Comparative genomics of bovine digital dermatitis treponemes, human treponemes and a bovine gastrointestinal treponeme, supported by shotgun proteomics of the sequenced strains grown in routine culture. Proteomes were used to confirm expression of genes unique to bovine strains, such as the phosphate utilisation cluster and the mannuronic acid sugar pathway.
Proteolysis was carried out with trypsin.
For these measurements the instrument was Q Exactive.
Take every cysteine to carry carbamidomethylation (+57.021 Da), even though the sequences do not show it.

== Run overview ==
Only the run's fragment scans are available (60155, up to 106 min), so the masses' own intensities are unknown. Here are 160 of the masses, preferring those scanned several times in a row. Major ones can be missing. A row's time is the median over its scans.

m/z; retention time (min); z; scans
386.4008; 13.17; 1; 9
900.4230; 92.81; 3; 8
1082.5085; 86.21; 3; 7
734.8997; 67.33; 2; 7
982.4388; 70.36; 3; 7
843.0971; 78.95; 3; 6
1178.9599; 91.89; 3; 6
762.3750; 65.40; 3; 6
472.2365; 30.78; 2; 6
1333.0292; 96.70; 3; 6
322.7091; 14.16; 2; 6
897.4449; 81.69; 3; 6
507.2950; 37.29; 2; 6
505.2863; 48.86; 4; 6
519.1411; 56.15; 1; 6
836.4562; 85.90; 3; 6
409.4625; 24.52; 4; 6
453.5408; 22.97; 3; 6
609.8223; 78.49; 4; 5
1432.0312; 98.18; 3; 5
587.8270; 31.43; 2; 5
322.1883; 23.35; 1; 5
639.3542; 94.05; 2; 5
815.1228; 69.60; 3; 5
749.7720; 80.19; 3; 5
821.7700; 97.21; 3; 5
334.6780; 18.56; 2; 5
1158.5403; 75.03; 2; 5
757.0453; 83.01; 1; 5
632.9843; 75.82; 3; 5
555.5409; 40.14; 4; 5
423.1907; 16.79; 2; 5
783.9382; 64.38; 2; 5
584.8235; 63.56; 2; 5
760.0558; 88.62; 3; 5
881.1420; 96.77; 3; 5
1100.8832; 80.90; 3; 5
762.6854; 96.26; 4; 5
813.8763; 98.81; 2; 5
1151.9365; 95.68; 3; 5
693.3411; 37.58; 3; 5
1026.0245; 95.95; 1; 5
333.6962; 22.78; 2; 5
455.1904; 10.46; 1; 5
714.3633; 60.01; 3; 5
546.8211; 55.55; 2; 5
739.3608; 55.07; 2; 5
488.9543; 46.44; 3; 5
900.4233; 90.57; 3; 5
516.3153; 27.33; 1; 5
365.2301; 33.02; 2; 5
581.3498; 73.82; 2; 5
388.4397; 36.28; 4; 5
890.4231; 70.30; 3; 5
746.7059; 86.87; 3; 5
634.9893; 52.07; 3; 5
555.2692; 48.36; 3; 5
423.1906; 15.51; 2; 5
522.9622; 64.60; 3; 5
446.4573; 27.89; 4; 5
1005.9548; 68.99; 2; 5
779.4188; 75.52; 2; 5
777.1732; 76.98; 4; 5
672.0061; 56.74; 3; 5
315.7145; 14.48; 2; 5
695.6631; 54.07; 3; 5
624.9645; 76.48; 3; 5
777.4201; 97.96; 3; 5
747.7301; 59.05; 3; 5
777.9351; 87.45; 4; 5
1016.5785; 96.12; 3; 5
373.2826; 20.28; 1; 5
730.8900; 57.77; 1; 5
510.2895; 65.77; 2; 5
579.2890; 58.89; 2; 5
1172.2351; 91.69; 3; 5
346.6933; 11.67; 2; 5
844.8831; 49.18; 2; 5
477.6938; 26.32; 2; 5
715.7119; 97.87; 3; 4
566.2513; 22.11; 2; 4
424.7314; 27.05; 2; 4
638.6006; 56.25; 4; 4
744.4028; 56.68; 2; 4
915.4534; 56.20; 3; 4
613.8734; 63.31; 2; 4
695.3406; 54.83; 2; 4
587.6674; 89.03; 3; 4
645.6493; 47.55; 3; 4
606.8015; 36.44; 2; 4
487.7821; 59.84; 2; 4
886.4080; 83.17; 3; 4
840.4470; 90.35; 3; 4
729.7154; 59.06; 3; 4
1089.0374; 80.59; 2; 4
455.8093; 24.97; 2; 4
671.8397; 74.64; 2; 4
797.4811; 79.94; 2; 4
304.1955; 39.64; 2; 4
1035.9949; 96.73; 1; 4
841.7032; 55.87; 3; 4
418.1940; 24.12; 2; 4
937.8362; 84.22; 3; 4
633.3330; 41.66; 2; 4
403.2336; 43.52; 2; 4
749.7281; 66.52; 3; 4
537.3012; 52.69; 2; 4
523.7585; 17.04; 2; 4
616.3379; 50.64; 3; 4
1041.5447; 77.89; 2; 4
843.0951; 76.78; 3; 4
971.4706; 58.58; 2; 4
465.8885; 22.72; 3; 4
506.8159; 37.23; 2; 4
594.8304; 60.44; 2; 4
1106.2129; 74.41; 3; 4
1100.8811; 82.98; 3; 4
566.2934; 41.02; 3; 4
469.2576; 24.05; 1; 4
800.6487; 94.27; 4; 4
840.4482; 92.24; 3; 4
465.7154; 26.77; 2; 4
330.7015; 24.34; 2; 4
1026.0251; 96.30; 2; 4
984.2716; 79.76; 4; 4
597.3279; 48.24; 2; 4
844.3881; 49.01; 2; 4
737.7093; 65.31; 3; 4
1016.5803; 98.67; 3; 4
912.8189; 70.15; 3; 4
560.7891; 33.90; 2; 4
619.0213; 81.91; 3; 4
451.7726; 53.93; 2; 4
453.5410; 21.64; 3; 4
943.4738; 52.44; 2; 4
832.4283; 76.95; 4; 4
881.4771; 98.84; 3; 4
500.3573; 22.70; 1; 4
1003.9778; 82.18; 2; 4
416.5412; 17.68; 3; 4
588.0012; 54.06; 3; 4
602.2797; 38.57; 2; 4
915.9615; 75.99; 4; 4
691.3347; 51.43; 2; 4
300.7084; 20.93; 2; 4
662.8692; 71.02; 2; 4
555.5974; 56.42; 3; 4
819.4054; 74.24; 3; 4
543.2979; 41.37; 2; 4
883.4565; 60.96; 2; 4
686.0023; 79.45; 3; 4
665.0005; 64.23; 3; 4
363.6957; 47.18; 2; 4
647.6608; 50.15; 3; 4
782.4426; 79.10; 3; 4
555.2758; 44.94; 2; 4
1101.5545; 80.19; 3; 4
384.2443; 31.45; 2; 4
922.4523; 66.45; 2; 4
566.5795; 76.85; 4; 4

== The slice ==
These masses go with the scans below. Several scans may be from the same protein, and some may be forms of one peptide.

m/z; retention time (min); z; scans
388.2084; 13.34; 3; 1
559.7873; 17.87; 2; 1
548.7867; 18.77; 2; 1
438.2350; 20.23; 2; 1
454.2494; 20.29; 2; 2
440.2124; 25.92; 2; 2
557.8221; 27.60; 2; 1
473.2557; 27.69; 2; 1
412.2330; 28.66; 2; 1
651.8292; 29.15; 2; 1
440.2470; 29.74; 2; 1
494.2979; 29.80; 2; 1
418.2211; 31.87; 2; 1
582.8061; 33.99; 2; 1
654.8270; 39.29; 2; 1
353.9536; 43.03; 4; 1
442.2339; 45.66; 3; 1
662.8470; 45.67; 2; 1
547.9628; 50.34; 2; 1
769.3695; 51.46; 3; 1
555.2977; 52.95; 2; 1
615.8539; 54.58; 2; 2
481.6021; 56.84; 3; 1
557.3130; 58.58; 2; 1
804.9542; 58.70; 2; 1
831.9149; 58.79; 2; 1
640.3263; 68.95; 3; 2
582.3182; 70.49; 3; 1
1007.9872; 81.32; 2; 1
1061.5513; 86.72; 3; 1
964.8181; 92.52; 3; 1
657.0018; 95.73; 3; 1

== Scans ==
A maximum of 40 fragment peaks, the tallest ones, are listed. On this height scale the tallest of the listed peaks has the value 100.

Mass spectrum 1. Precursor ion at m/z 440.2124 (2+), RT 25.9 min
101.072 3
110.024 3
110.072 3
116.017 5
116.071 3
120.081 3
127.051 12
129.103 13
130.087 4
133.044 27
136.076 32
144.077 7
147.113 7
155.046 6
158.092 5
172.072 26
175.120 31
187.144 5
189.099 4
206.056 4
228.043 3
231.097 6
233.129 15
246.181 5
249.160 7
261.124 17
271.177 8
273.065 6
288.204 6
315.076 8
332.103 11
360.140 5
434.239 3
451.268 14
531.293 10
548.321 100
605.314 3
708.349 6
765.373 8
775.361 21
Matched peaks:
Imm-C(cam): 133.044
Imm-Y: 136.076
a2: 144.077
b2-NH3: 155.046
y1-NH3: 158.092
b2: 172.072
y1: 175.120
int(PY-CO): 233.129
int(PY): 261.124
y2-NH3: 271.177
y2: 288.204
b3-NH3: 315.076
b3: 332.103
y3-NH3: 434.239
y3: 451.268
y4-NH3: 531.293
y4: 548.321
y5: 708.349
y6: 765.373
Candidate: NGCPYLR
Confidence: very high, 99%

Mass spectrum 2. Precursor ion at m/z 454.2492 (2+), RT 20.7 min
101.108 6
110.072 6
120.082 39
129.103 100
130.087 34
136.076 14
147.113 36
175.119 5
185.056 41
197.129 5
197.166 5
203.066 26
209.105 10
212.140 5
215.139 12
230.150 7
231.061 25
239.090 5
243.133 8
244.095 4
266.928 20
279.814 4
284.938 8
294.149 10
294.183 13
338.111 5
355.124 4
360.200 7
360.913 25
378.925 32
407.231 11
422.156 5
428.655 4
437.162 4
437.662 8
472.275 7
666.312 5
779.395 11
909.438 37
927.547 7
Matched peaks:
a1: 101.108
Imm-F: 120.082
y1-H2O: 129.103
y1-NH3: 130.087
y1: 147.113
y2: 294.183
y5: 666.312
y6: 779.395
Candidate: KLEENFK
Confidence: very high, 98%

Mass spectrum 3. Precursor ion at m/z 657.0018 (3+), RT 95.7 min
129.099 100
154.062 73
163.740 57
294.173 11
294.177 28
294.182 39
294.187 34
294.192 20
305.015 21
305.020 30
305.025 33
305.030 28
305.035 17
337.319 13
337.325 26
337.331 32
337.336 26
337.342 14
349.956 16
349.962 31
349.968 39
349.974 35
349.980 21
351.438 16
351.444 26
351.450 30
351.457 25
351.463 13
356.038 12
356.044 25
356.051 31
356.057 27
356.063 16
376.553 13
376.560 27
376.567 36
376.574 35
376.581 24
Matched peaks: no assignments
Candidate: unidentified

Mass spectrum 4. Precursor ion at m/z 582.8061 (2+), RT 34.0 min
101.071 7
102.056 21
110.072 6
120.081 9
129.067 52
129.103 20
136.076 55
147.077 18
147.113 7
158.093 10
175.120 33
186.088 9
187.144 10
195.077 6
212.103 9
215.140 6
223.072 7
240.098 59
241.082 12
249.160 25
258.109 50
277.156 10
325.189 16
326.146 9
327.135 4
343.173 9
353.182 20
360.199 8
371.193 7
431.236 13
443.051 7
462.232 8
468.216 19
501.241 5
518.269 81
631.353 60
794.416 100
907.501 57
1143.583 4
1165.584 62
Matched peaks:
Imm-Q: 101.071
a1: 102.056
int(AG): 129.067
Imm-Y: 136.076
y1-NH3: 158.093
y1: 175.120
int(GQ): 186.088
b2-H2O: 240.098
b2-NH3: 241.082
int(IY-CO): 249.160
b2: 258.109
int(IY): 277.156
y3-NH3: 343.173
b3-H2O: 353.182
y3: 360.199
b3: 371.193
y4: 431.236
y5-NH3: 501.241
y5: 518.269
y6: 631.353
y7: 794.416
y8: 907.501
Candidate: EQIYISAGQR
Confidence: very high, 99%

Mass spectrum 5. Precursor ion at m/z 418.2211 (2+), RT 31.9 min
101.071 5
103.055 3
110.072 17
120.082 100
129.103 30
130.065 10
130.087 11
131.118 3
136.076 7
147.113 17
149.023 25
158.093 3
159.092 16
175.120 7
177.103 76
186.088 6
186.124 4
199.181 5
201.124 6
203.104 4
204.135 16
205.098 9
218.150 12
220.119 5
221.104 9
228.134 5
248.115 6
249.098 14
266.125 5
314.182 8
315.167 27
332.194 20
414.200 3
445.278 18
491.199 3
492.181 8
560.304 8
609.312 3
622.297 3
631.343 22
Matched peaks:
Imm-F: 120.082
y1-H2O: 129.103
y1-NH3: 130.087
y1: 147.113
int(NA-CO): 158.093
a2: 177.103
int(NA): 186.088
y2-NH3: 201.124
b2: 205.098
y2: 218.150
int(IN): 228.134
y3-H2O: 314.182
y3-NH3: 315.167
y3: 332.194
int(ADIN): 414.200
y4: 445.278
y5: 560.304
y6: 631.343
Candidate: GFADINAK
Confidence: very high, 99%

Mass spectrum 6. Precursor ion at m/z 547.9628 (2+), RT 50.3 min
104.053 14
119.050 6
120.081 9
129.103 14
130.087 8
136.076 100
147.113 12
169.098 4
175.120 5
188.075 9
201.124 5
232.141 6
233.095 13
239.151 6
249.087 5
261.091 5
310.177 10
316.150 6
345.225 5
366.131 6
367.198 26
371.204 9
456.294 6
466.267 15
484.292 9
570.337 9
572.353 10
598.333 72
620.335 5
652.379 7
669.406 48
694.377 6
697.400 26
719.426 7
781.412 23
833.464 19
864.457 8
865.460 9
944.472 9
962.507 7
Matched peaks: no assignments
Candidate: not identified
Some peaks fit a peptide that may have been co-isolated: VRDLNVYSDIVGYK (3+, m/z 547.63): y1 147.113, y2 310.177, y3 367.198, b3 371.204, y4 466.267, b4 484.292, b5 598.333, y6 694.377, b6 697.400, y7 781.412, y8 944.472

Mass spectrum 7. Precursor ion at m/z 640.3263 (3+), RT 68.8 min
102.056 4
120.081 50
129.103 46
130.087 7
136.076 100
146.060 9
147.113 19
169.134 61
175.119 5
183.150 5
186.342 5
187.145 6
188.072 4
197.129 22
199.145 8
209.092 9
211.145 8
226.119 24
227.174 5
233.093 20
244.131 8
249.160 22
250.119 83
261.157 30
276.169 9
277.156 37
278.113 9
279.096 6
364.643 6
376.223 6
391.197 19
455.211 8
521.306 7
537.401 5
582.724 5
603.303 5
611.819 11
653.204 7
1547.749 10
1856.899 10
Matched peaks:
Imm-E: 102.056
Imm-F: 120.081
y1-H2O: 129.103
y1-NH3: 130.087
Imm-Y: 136.076
y1: 147.113
int(PV-CO): 169.134
int(LP-CO): 183.150
int(PV): 197.129
int(LP): 211.145
y2-NH3: 244.131
int(YL-CO): 249.160
a2: 250.119
y2: 261.157
int(FK): 276.169
int(YL): 277.156
b2: 278.113
int(DY): 279.096
b3: 391.197
int(PVEE): 455.211
y4: 521.306
Candidate: NYLPVEEFKDYFLNK
Confidence: high, 85%
Next best: other - very low, 15%

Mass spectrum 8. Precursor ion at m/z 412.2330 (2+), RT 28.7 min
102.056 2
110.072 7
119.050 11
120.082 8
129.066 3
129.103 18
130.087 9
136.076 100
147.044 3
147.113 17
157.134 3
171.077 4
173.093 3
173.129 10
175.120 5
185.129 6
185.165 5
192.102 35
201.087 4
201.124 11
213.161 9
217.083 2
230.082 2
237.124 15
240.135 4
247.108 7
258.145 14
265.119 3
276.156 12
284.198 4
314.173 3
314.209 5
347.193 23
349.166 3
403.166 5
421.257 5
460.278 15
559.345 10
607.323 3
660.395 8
Matched peaks:
Imm-E: 102.056
y1-H2O: 129.103
y1-NH3: 130.087
Imm-Y: 136.076
y1: 147.113
int(LA-CO): 157.134
int(AE-CO): 173.093
int(TV-CO): 173.129
int(LA): 185.129
int(VL-CO): 185.165
int(AE): 201.087
int(TV): 201.124
int(VL): 213.161
a2: 237.124
b2-H2O: 247.108
y2-H2O: 258.145
b2: 265.119
y2: 276.156
int(VLA): 284.198
int(LAE): 314.173
int(TVL): 314.209
y3: 347.193
y4: 460.278
y5: 559.345
y6: 660.395
Candidate: YTVLAEK
Confidence: very high, 99%

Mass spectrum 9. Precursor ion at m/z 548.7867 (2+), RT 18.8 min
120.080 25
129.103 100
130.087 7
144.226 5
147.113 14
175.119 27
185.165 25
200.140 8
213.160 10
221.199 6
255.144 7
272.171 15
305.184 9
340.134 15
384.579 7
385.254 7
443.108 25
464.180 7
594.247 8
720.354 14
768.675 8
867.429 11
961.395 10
Matched peaks:
Imm-F: 120.080
y1-H2O: 129.103
y1-NH3: 130.087
y1: 147.113
y2-H2O: 200.140
y3: 305.184
int(FSDN): 464.180
y7: 720.354
y8: 867.429
Candidate: KTFSDNVSAK
Confidence: high, 90%

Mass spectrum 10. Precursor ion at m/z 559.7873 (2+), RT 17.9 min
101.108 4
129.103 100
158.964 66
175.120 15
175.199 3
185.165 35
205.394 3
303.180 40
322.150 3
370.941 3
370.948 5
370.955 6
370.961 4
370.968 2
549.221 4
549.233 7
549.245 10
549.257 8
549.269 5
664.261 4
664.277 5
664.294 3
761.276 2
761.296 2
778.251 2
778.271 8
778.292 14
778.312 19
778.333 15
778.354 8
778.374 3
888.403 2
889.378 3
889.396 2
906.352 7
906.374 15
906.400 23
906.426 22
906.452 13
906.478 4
Matched peaks:
Imm-K: 101.108
y1: 175.120
a2: 185.165
y3: 303.180
y5: 549.245
y6: 664.277
y7-NH3: 761.296
y7: 778.312
y8-H2O: 888.403
y8-NH3: 889.378
y8: 906.400
Candidate: VIKNDMDGAR
Confidence: very high, 99%

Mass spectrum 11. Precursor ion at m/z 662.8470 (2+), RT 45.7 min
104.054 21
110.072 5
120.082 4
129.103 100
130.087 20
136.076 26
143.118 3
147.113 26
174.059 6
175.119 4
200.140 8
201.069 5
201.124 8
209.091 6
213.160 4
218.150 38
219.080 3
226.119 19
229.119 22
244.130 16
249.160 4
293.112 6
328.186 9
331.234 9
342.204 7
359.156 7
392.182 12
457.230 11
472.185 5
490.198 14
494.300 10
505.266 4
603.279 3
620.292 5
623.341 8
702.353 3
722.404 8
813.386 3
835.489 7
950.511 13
Matched peaks:
Imm-M: 104.054
y1-H2O: 129.103
y1-NH3: 130.087
Imm-Y: 136.076
y1: 147.113
y2-H2O: 200.140
y2-NH3: 201.124
int(LV): 213.160
y2: 218.150
a2: 219.080
int(DL): 229.119
int(DK): 244.130
int(EY): 293.112
int(DLV): 328.186
y3: 331.234
int(LVE): 342.204
int(DKD): 359.156
int(VEY): 392.182
int(DLVE): 457.230
b4-H2O: 472.185
b4: 490.198
y4: 494.300
int(LVEY): 505.266
b5: 603.279
y5: 623.341
b6: 702.353
y6: 722.404
b7-H2O: 813.386
y7: 835.489
y8: 950.511
Candidate: MDKDLVEYIAK
Confidence: very high, 99%

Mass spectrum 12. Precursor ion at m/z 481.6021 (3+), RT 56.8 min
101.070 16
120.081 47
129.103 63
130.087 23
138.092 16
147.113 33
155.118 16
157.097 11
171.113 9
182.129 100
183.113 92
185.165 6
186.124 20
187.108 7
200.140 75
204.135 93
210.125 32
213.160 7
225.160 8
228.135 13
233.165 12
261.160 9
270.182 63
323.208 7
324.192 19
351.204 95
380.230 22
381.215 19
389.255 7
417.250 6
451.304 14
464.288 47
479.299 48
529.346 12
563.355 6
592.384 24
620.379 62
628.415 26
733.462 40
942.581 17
Matched peaks:
Imm-Q: 101.070
y4: 529.346
y5: 628.415
Candidate: TEEENLVVLQLR
Confidence: low, 60%
Next best: VLQEAIKDAEAQK - very low, 5%; other - very low, 35%
More than one sequence is compatible with the scan.
Looks chimeric with: QVLGVLFGK (2+, m/z 480.80): y1 147.113, y2 204.135, b2 228.135, y3 351.204, y4 464.288, y5 563.355, y6 620.379, y7 733.462

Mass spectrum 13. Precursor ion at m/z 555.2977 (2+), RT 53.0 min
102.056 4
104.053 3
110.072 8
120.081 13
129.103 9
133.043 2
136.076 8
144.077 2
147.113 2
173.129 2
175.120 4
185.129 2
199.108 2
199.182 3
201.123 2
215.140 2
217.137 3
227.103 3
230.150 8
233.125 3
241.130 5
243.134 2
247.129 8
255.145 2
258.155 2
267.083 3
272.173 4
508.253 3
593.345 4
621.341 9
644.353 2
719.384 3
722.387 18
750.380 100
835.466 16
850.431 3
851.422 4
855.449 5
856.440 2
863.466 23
Matched peaks:
Imm-E: 102.056
Imm-Y: 136.076
int(SL-CO): 173.129
int(SL): 201.123
int(LE-CO): 215.140
b2-NH3: 241.130
int(LE): 243.134
y2: 247.129
b2: 258.155
b4: 508.253
a5: 593.345
b5: 621.341
a6: 722.387
b6: 750.380
a7: 835.466
b7: 863.466
Candidate: TRYSLEILD
Confidence: very high, 99%

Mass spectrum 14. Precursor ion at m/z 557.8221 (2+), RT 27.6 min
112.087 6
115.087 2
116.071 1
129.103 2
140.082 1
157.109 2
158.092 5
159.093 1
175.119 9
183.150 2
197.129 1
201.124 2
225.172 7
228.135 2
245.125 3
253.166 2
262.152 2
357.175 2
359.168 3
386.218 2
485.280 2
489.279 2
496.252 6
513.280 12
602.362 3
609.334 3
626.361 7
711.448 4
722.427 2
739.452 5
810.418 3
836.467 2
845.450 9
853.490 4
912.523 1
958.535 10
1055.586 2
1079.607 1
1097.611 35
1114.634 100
Matched peaks:
Imm-R-NH3: 112.087
y1-H2O: 157.109
y1-NH3: 158.092
y1: 175.119
y2-NH3: 245.125
b2-NH3: 253.166
y2: 262.152
int(LNE): 357.175
y3-NH3: 359.168
a4: 485.280
y4: 489.279
b4-NH3: 496.252
b4: 513.280
y5: 602.362
b5-NH3: 609.334
b5: 626.361
a6: 711.448
b6-NH3: 722.427
b6: 739.452
b7-NH3: 836.467
y7: 845.450
b7: 853.490
y8: 958.535
precursor: 1114.634
Candidate: RLNEIINSR
Confidence: very high, 99%

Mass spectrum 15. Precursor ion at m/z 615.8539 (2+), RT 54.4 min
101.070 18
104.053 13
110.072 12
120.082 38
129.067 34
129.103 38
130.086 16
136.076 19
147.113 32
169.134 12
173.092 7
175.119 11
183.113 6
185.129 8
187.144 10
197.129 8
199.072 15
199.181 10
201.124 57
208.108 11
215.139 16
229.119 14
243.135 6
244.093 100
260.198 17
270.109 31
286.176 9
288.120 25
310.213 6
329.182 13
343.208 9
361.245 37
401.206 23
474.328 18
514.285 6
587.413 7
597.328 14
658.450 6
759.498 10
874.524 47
Matched peaks:
a2: 101.070
b2: 129.067
y1-H2O: 129.103
y1-NH3: 130.086
y1: 147.113
int(TA): 173.092
int(AI): 185.129
int(IT-CO): 187.144
int(IT-H2O): 197.129
int(DI-CO): 201.124
int(IT): 215.139
int(DI): 229.119
b3: 244.093
y2: 260.198
int(DTA-H2O): 270.109
int(TAI): 286.176
int(DTA): 288.120
y3: 361.245
int(IDTA): 401.206
y4: 474.328
y5: 587.413
y6: 658.450
y7: 759.498
y8: 874.524
Candidate: AGDIDTAIITLK
Confidence: very high, 99%

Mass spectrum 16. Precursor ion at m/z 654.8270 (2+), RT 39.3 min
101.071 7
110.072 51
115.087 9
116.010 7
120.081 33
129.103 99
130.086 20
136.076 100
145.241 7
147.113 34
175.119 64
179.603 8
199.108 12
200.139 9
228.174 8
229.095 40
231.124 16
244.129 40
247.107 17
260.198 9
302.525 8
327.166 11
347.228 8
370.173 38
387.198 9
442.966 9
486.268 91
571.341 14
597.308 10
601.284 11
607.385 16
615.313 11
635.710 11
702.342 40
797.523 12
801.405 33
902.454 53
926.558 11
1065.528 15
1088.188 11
Matched peaks:
Imm-Y: 136.076
y1: 175.119
b3: 244.129
y3-NH3: 370.173
y3: 387.198
y4: 486.268
y5: 601.284
y6: 702.342
y7: 801.405
y8: 902.454
y9: 1065.528
Candidate: SGVYTVTDVPDR
Confidence: very high, 99%

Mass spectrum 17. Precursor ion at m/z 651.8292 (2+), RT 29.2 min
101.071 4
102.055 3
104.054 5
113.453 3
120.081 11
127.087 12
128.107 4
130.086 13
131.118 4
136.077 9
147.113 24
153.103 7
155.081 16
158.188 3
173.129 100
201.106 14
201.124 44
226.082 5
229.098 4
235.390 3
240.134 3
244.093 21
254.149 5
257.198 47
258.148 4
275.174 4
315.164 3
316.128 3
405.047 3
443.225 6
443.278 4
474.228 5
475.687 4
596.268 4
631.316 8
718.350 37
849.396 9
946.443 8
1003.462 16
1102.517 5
Matched peaks:
Imm-Q: 101.071
Imm-M: 104.054
int(GP-CO): 127.087
y1-NH3: 130.086
y1: 147.113
int(GP): 155.081
a2: 173.129
b2: 201.124
int(VGP): 254.149
y2-NH3: 258.148
y2: 275.174
int(SGGN): 316.128
y6: 631.316
y7: 718.350
y8: 849.396
y9: 946.443
y10: 1003.462
Candidate: SIVGPMSGGNQQK
Confidence: very high, 99%

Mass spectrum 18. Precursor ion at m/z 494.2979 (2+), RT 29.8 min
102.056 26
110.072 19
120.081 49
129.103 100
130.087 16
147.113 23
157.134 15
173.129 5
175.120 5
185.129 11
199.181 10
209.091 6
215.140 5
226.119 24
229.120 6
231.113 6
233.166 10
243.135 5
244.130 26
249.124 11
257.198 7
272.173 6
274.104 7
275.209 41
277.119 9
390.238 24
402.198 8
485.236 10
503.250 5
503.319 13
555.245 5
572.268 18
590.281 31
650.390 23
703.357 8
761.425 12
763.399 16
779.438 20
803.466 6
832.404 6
Matched peaks:
y1-H2O: 129.103
y1-NH3: 130.087
y1: 147.113
a2: 157.134
b2: 185.129
y8: 803.466
Candidate: IATSANLAVK
Confidence: low, 60%
Next best: other - low, 40%
Looks chimeric with: KTGDTSIEFIDKK (3+, m/z 494.60): y2 275.209, y3 390.238, b4 402.198, b5 503.250, y4 503.319, b6 590.281, y5 650.390, b7 703.357, b8 832.404

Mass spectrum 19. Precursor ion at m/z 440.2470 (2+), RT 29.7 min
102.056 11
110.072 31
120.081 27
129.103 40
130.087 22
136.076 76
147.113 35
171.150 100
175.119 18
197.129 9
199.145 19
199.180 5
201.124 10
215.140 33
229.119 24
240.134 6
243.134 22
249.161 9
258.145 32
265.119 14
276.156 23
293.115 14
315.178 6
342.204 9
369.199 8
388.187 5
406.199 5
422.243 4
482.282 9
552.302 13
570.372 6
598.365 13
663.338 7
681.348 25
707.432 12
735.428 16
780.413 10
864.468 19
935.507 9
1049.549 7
Matched peaks:
Imm-E: 102.056
y1-H2O: 129.103
y1-NH3: 130.087
Imm-Y: 136.076
y1: 147.113
a2: 171.150
b2: 199.145
int(VE-CO): 201.124
int(EI-CO): 215.140
int(VE): 229.119
int(EI): 243.134
y2-H2O: 258.145
int(YE-CO): 265.119
y2: 276.156
int(YE): 293.115
int(VEI): 342.204
int(EIY-H2O): 388.187
int(EIY): 406.199
y4: 552.302
y5-H2O: 663.338
y5: 681.348
y6: 780.413
Candidate: VVEIYEK
Confidence: very high, 99%
Looks chimeric with: RVTQLHEANPMLGHR (4+, m/z 440.49): y1 175.119, y3 369.199, y4 482.282, b5 598.365, b6 735.428, b7 864.468, b8 935.507, b9 1049.549

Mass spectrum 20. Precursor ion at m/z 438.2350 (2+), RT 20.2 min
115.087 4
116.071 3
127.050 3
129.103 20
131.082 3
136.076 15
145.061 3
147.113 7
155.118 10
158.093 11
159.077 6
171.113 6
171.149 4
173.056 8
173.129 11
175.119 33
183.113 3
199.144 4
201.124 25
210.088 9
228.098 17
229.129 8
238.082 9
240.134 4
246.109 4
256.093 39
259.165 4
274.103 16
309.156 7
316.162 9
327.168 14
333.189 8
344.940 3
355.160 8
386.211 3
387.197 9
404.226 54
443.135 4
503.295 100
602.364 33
Matched peaks:
int(GT-CO): 131.082
a2: 145.061
y1-NH3: 158.093
int(GT): 159.077
int(VA): 171.113
int(VV-CO): 171.149
b2: 173.056
int(TV-CO): 173.129
y1: 175.119
int(TV-H2O): 183.113
int(VV): 199.144
int(TV): 201.124
y2-NH3: 229.129
a3: 246.109
b3-H2O: 256.093
b3: 274.103
y3-NH3: 316.162
y3: 333.189
b4-H2O: 355.160
y4-H2O: 386.211
y4-NH3: 387.197
y4: 404.226
y5: 503.295
y6: 602.364
Candidate: DGTVVASAR
Confidence: very high, 99%

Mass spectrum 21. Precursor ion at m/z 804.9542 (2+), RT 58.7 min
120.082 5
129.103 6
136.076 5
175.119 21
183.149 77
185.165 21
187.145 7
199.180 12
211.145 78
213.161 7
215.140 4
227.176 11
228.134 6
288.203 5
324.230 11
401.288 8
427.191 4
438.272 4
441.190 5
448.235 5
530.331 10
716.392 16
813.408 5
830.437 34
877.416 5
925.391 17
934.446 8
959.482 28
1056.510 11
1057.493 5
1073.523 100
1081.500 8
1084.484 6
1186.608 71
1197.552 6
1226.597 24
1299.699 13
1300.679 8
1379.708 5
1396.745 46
Matched peaks:
y1: 175.119
int(PL-CO): 183.149
a2: 185.165
int(LI-CO): 199.180
int(PL): 211.145
b2: 213.161
int(LI): 227.176
int(IN): 228.134
y2: 288.203
int(PLI): 324.230
y3: 401.288
int(PLIN): 438.272
y4: 530.331
y6: 716.392
y7-NH3: 813.408
y7: 830.437
y8: 959.482
y9: 1073.523
y10: 1186.608
y11: 1299.699
y12-NH3: 1379.708
y12: 1396.745
Candidate: LVPLINENGEEILR
Confidence: very high, 99%

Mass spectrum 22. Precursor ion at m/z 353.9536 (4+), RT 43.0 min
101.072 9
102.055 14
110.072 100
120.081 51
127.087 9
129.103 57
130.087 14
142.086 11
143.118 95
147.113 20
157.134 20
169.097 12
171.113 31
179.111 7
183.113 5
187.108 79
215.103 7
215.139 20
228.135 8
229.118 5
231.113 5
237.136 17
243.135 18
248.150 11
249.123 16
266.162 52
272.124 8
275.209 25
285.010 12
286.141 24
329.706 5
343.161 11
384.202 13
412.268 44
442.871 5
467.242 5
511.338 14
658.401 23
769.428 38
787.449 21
Matched peaks:
Imm-E: 102.055
Imm-H: 110.072
Imm-F: 120.081
y1-H2O: 129.103
y1-NH3: 130.087
a2: 143.118
y1: 147.113
b2: 171.113
int(DV-CO): 187.108
int(DV): 215.103
int(IE-CO): 215.139
int(VGA): 228.135
int(LD): 229.118
int(VH): 237.136
int(IE): 243.135
int(HK): 266.162
int(DVG): 272.124
y2: 275.209
b3: 286.141
y5²⁺: 329.706
int(DVGA): 343.161
int(FVH): 384.202
y3: 412.268
y4: 511.338
y5: 658.401
y6: 787.449
Candidate: GLDVGAIEFVHKK
Confidence: very high, 99%

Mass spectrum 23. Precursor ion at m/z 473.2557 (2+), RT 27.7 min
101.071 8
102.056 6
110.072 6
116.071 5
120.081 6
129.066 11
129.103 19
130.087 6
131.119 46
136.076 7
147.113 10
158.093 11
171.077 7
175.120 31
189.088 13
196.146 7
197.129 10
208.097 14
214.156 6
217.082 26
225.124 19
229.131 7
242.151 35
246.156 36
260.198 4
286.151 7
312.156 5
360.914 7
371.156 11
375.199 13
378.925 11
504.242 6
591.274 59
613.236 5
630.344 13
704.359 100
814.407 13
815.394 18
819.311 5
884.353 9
Matched peaks:
Imm-Q: 101.071
Imm-E: 102.056
y1-NH3: 158.093
y1: 175.120
int(SE-CO): 189.088
a2: 214.156
int(SE): 217.082
b2-NH3: 225.124
y2-NH3: 229.131
b2: 242.151
y2: 246.156
y3: 375.199
y4: 504.242
y5: 591.274
y6: 704.359
y7-H2O: 814.407
y7-NH3: 815.394
Candidate: LQISEEAR
Confidence: very high, 99%

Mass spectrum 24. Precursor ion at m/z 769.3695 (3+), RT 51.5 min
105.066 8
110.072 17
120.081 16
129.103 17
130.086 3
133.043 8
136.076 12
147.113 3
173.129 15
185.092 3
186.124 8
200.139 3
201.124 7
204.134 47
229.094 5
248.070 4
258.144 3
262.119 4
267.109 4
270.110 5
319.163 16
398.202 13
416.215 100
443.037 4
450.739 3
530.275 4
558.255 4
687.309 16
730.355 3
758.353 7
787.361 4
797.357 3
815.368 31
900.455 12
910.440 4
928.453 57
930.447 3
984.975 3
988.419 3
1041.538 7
Matched peaks:
Imm-H: 110.072
Imm-F: 120.081
y1-H2O: 129.103
y1-NH3: 130.086
Imm-C(cam): 133.043
Imm-Y: 136.076
y1: 147.113
a2: 173.129
y2-H2O: 186.124
b2: 201.124
y2: 204.134
int(NN): 229.094
int(SC): 248.070
b3: 258.144
int(NF): 262.119
int(HE): 267.109
int(PDG): 270.110
y3: 319.163
y4-H2O: 398.202
y4: 416.215
b6: 687.309
a7: 730.355
b7: 758.353
b8-H2O: 797.357
b8: 815.368
a9: 900.455
b9-H2O: 910.440
b9: 928.453
b10: 1041.538
Candidate: SLGYHEAGIISCNFNNIPDGK
Confidence: very high, 99%

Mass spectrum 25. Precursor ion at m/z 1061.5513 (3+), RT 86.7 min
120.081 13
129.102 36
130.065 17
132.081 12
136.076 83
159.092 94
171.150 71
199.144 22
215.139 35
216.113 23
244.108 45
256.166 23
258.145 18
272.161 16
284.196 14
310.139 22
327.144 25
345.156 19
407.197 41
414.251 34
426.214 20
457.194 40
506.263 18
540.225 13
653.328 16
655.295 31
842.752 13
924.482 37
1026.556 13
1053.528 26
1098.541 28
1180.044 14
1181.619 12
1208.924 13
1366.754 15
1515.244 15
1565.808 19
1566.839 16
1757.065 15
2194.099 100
Matched peaks:
Imm-F: 120.081
y1-H2O: 129.102
Imm-Y: 136.076
Imm-W: 159.092
a2: 171.150
b2: 199.144
int(TL): 215.139
int(GW-CO): 216.113
int(GW): 244.108
b3: 256.166
y2-H2O: 258.145
int(TLG): 272.161
int(LGI): 284.196
int(GWT-H2O): 327.144
int(GWT): 345.156
y3: 407.197
int(PTEE): 457.194
y4: 506.263
y5: 653.328
y8: 924.482
y9: 1053.528
y10: 1181.619
y14: 1565.808
y20: 2194.099
Candidate: VVGWTLGIYPTEETAAEALKEGTLFVMEK
Confidence: high, 90%

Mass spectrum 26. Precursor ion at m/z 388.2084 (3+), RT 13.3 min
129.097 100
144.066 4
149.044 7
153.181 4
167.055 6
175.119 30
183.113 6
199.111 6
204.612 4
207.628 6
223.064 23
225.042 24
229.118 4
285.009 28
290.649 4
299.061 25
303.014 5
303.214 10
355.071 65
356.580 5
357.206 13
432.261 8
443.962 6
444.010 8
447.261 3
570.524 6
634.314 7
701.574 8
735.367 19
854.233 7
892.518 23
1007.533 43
Matched peaks:
y1: 175.119
b2-NH3: 183.113
y3-H2O²⁺: 207.628
y2: 303.214
y3: 432.261
y5: 634.314
y6: 735.367
Candidate: AKLDTSDEKR
Confidence: very high, 99%

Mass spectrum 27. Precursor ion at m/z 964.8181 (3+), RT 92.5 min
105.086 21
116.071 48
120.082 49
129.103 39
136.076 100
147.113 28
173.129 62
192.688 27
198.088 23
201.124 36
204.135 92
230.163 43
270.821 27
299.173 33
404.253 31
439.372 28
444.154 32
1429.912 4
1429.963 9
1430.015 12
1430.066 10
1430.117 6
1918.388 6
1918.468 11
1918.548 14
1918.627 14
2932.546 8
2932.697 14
Matched peaks: no assignments
Candidate: no peptide assigned

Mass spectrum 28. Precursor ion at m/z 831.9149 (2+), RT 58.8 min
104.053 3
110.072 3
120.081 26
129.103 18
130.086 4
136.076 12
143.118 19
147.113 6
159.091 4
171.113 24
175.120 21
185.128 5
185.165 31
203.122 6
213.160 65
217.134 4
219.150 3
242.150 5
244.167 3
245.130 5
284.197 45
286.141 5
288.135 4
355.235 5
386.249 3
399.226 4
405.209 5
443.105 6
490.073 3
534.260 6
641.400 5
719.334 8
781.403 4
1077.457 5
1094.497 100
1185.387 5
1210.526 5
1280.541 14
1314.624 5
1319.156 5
Matched peaks:
Imm-M: 104.053
Imm-F: 120.081
int(AV-CO): 143.118
int(AV): 171.113
y1: 175.120
int(LA): 185.128
a2: 185.165
b2: 213.160
int(PF-CO): 217.134
int(AVA): 242.150
int(PF): 245.130
b3: 284.197
int(VAD): 286.141
int(LAVA): 355.235
y3: 405.209
y4: 534.260
y6: 719.334
y9-NH3: 1077.457
y9: 1094.497
Candidate: VLAVADPFMNAETER
Confidence: very high, 99%

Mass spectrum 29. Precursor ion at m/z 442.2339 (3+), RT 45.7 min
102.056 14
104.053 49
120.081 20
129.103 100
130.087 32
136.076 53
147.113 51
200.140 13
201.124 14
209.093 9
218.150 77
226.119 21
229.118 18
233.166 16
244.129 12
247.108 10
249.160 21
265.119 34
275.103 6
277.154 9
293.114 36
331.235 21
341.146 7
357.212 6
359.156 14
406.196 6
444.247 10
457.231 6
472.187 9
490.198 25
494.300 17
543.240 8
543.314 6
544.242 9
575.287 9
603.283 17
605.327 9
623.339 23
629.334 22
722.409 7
The same neutral mass as scan 11, in a different charge state and at about the same time. Shared peaks include that scan's b4, b5, y1, y2, y3, y4, y5 and y6.
Matched peaks:
Imm-E: 102.056
Imm-M: 104.053
y1-H2O: 129.103
y1-NH3: 130.087
Imm-Y: 136.076
y1: 147.113
y2-H2O: 200.140
y2-NH3: 201.124
y2: 218.150
int(DL): 229.118
int(DK): 244.129
int(YI-CO): 249.160
int(EY-CO): 265.119
int(EY-H2O): 275.103
int(YI): 277.154
int(EY): 293.114
y3: 331.235
int(KDL): 357.212
int(DKD): 359.156
int(EYI): 406.196
int(DLVE): 457.231
b4-H2O: 472.187
b4: 490.198
y4: 494.300
a5: 575.287
b5: 603.283
y5-H2O: 605.327
y5: 623.339
y6: 722.409
Candidate: MDKDLVEYIAK
Confidence: very high, 99%

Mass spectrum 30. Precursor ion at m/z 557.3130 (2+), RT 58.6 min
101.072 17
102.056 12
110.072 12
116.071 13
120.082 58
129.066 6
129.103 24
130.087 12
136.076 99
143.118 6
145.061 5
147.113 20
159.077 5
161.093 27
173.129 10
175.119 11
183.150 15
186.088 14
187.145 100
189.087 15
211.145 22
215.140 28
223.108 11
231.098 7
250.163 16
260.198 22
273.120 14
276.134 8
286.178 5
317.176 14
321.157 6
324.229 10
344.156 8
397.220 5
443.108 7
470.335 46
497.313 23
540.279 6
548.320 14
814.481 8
Matched peaks: no assignments
Candidate: unidentified

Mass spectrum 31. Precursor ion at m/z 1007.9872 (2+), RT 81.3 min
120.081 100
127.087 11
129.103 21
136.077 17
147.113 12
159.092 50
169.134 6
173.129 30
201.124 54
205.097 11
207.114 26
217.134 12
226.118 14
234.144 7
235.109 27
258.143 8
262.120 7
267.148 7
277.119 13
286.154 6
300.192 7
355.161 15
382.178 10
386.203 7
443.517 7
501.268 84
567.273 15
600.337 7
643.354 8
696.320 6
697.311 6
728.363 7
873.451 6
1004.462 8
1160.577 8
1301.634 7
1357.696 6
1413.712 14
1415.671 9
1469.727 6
Matched peaks:
Imm-F: 120.081
y1-H2O: 129.103
Imm-Y: 136.077
y1: 147.113
a2: 207.114
b2: 235.109
y2-NH3: 258.143
b3: 382.178
y3-H2O: 386.203
y4: 567.273
y5: 696.320
b6-NH3: 697.311
b11-NH3: 1301.634
Candidate: SFFFNALTNYLEYEQK selected as M+1
Confidence: moderate, 80%
Next best: SFFFNALTN(deam)YLEYEQK - very low, 5%; other - very low, 15%
The 1 Da shift has two readings: isotope or deamidation.

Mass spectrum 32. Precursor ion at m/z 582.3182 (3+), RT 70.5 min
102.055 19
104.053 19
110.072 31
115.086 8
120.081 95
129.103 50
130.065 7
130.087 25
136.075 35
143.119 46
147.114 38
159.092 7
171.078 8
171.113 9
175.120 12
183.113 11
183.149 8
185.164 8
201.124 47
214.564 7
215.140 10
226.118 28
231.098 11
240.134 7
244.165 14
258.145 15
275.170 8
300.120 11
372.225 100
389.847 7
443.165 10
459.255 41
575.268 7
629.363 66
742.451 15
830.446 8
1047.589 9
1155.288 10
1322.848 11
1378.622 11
Matched peaks:
Imm-E: 102.055
y1-H2O: 129.103
y1-NH3: 130.087
y1: 147.114
b3-H2O: 240.134
b3: 258.145
y2: 275.170
y3: 372.225
y4: 459.255
b6: 575.268
y6: 629.363
y7: 742.451
Candidate: ASVSTEISDILGISPQK
Confidence: very high, 99%

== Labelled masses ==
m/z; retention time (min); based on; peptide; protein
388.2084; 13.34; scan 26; AKLDTSDEKR; DNA topoisomerase IV subunit A (A0AAE6M6J4)
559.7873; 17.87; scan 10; VIKNDMDGAR; Acetyltransferase, GNAT family (A0A0B7GYB2)
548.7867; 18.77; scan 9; KTFSDNVSAK; Uncharacterized protein (A0A0B7H2Z3)
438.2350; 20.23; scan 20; DGTVVASAR; Acetyltransferase, GNAT family (A0A0B7GYB2)
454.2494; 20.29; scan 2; KLEENFK; DNA topoisomerase IV subunit A (A0AAE6M6J4)
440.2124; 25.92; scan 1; NGCPYLR; Acetyltransferase, GNAT family (A0A0B7GYB2)
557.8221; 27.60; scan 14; RLNEIINSR; ATP-binding cassette domain-containing protein (A0AAE6M8A9)
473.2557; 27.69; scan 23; LQISEEAR; Uncharacterized protein (A0A0B7H2Z3)
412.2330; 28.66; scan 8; YTVLAEK; ATP-binding cassette domain-containing protein (A0AAE6M8A9)
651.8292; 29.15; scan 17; SIVGPMSGGNQQK; ATP-binding cassette domain-containing protein (A0AAE6M8A9)
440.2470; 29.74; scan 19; VVEIYEK; Acetyltransferase, GNAT family (A0A0B7GYB2)
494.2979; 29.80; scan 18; IATSANLAVK (uncertain); DNA topoisomerase IV subunit A (A0AAE6M6J4), if the peptide is right
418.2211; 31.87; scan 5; GFADINAK; Uncharacterized protein (A0A0B7H2Z3)
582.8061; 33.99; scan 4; EQIYISAGQR; ybaK
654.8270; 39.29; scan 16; SGVYTVTDVPDR; DNA topoisomerase IV subunit A (A0AAE6M6J4)
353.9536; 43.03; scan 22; GLDVGAIEFVHKK; ATP-binding cassette domain-containing protein (A0AAE6M8A9)
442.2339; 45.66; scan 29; MDKDLVEYIAK; khpA
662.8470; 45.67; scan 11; MDKDLVEYIAK; khpA
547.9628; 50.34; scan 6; no label; -
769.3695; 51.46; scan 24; SLGYHEAGIISCNFNNIPDGK; Acetyltransferase, GNAT family (A0A0B7GYB2)
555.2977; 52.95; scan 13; TRYSLEILD; khpA
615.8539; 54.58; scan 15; AGDIDTAIITLK; yrbE
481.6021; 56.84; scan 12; TEEENLVVLQLR (uncertain); khpA, if the peptide is right
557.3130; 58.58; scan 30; no label; -
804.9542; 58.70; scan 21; LVPLINENGEEILR; Uncharacterized protein (A0A0B7H2Z3)
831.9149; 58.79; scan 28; VLAVADPFMNAETER; yrbE
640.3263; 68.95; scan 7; NYLPVEEFKDYFLNK; ATP-binding cassette domain-containing protein (A0AAE6M8A9)
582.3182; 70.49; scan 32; ASVSTEISDILGISPQK; Uncharacterized protein (A0A0B7H2Z3)
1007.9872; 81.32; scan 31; SFFFNALTNYLEYEQK selected as M+1 (uncertain); ATP-binding cassette domain-containing protein (A0AAE6M8A9)
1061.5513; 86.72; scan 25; VVGWTLGIYPTEETAAEALKEGTLFVMEK; Acetyltransferase, GNAT family (A0A0B7GYB2)
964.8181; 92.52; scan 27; no label; -
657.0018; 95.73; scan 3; no label; -

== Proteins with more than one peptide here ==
- Scans 1, 10, 19, 20, 24 and 25: 6 peptides of Acetyltransferase, GNAT family (FUT82_00165, A0A0B7GYB2, Treponema phagedenis). These scans cover residues 13-67, 123-129 and 145-165 of its 174 residues.
- Scans 2, 16 and 26: 3 peptides of DNA topoisomerase IV subunit A (FUT82_06155, A0AAE6M6J4, Treponema phagedenis). These scans cover residues 213-222, 508-519 and 602-608 of its 646 residues. Scan 18 may belong here too.
- Scans 5, 9, 21, 23 and 32: 5 peptides of Uncharacterized protein (FUT82_15895, A0A0B7H2Z3, Treponema phagedenis). These scans cover residues 179-186, 189-205, 257-264, 384-393 and 401-414 of its 592 residues.
- Scans 7, 8, 14, 17, 22 and 31: 6 peptides of ATP-binding cassette domain-containing protein (FUT82_12465, A0AAE6M8A9, Treponema phagedenis). These scans cover residues 33-48, 91-97, 111-119, 151-165, 349-361 and 383-395 of its 455 residues.
- Scans 11, 13 and 29: 2 peptides of RNA-binding protein KhpA (khpA, A0A0B7GW64, Treponema phagedenis). These scans cover residues 1-11 and 69-77 of its 77 residues. Scan 12 may belong here too.
- Scans 15 and 28: 2 peptides of Inositol 2-dehydrogenase (yrbE, A0A0B7H1R4, Treponema phagedenis). These scans cover residues 29-43 and 208-219 of its 336 residues.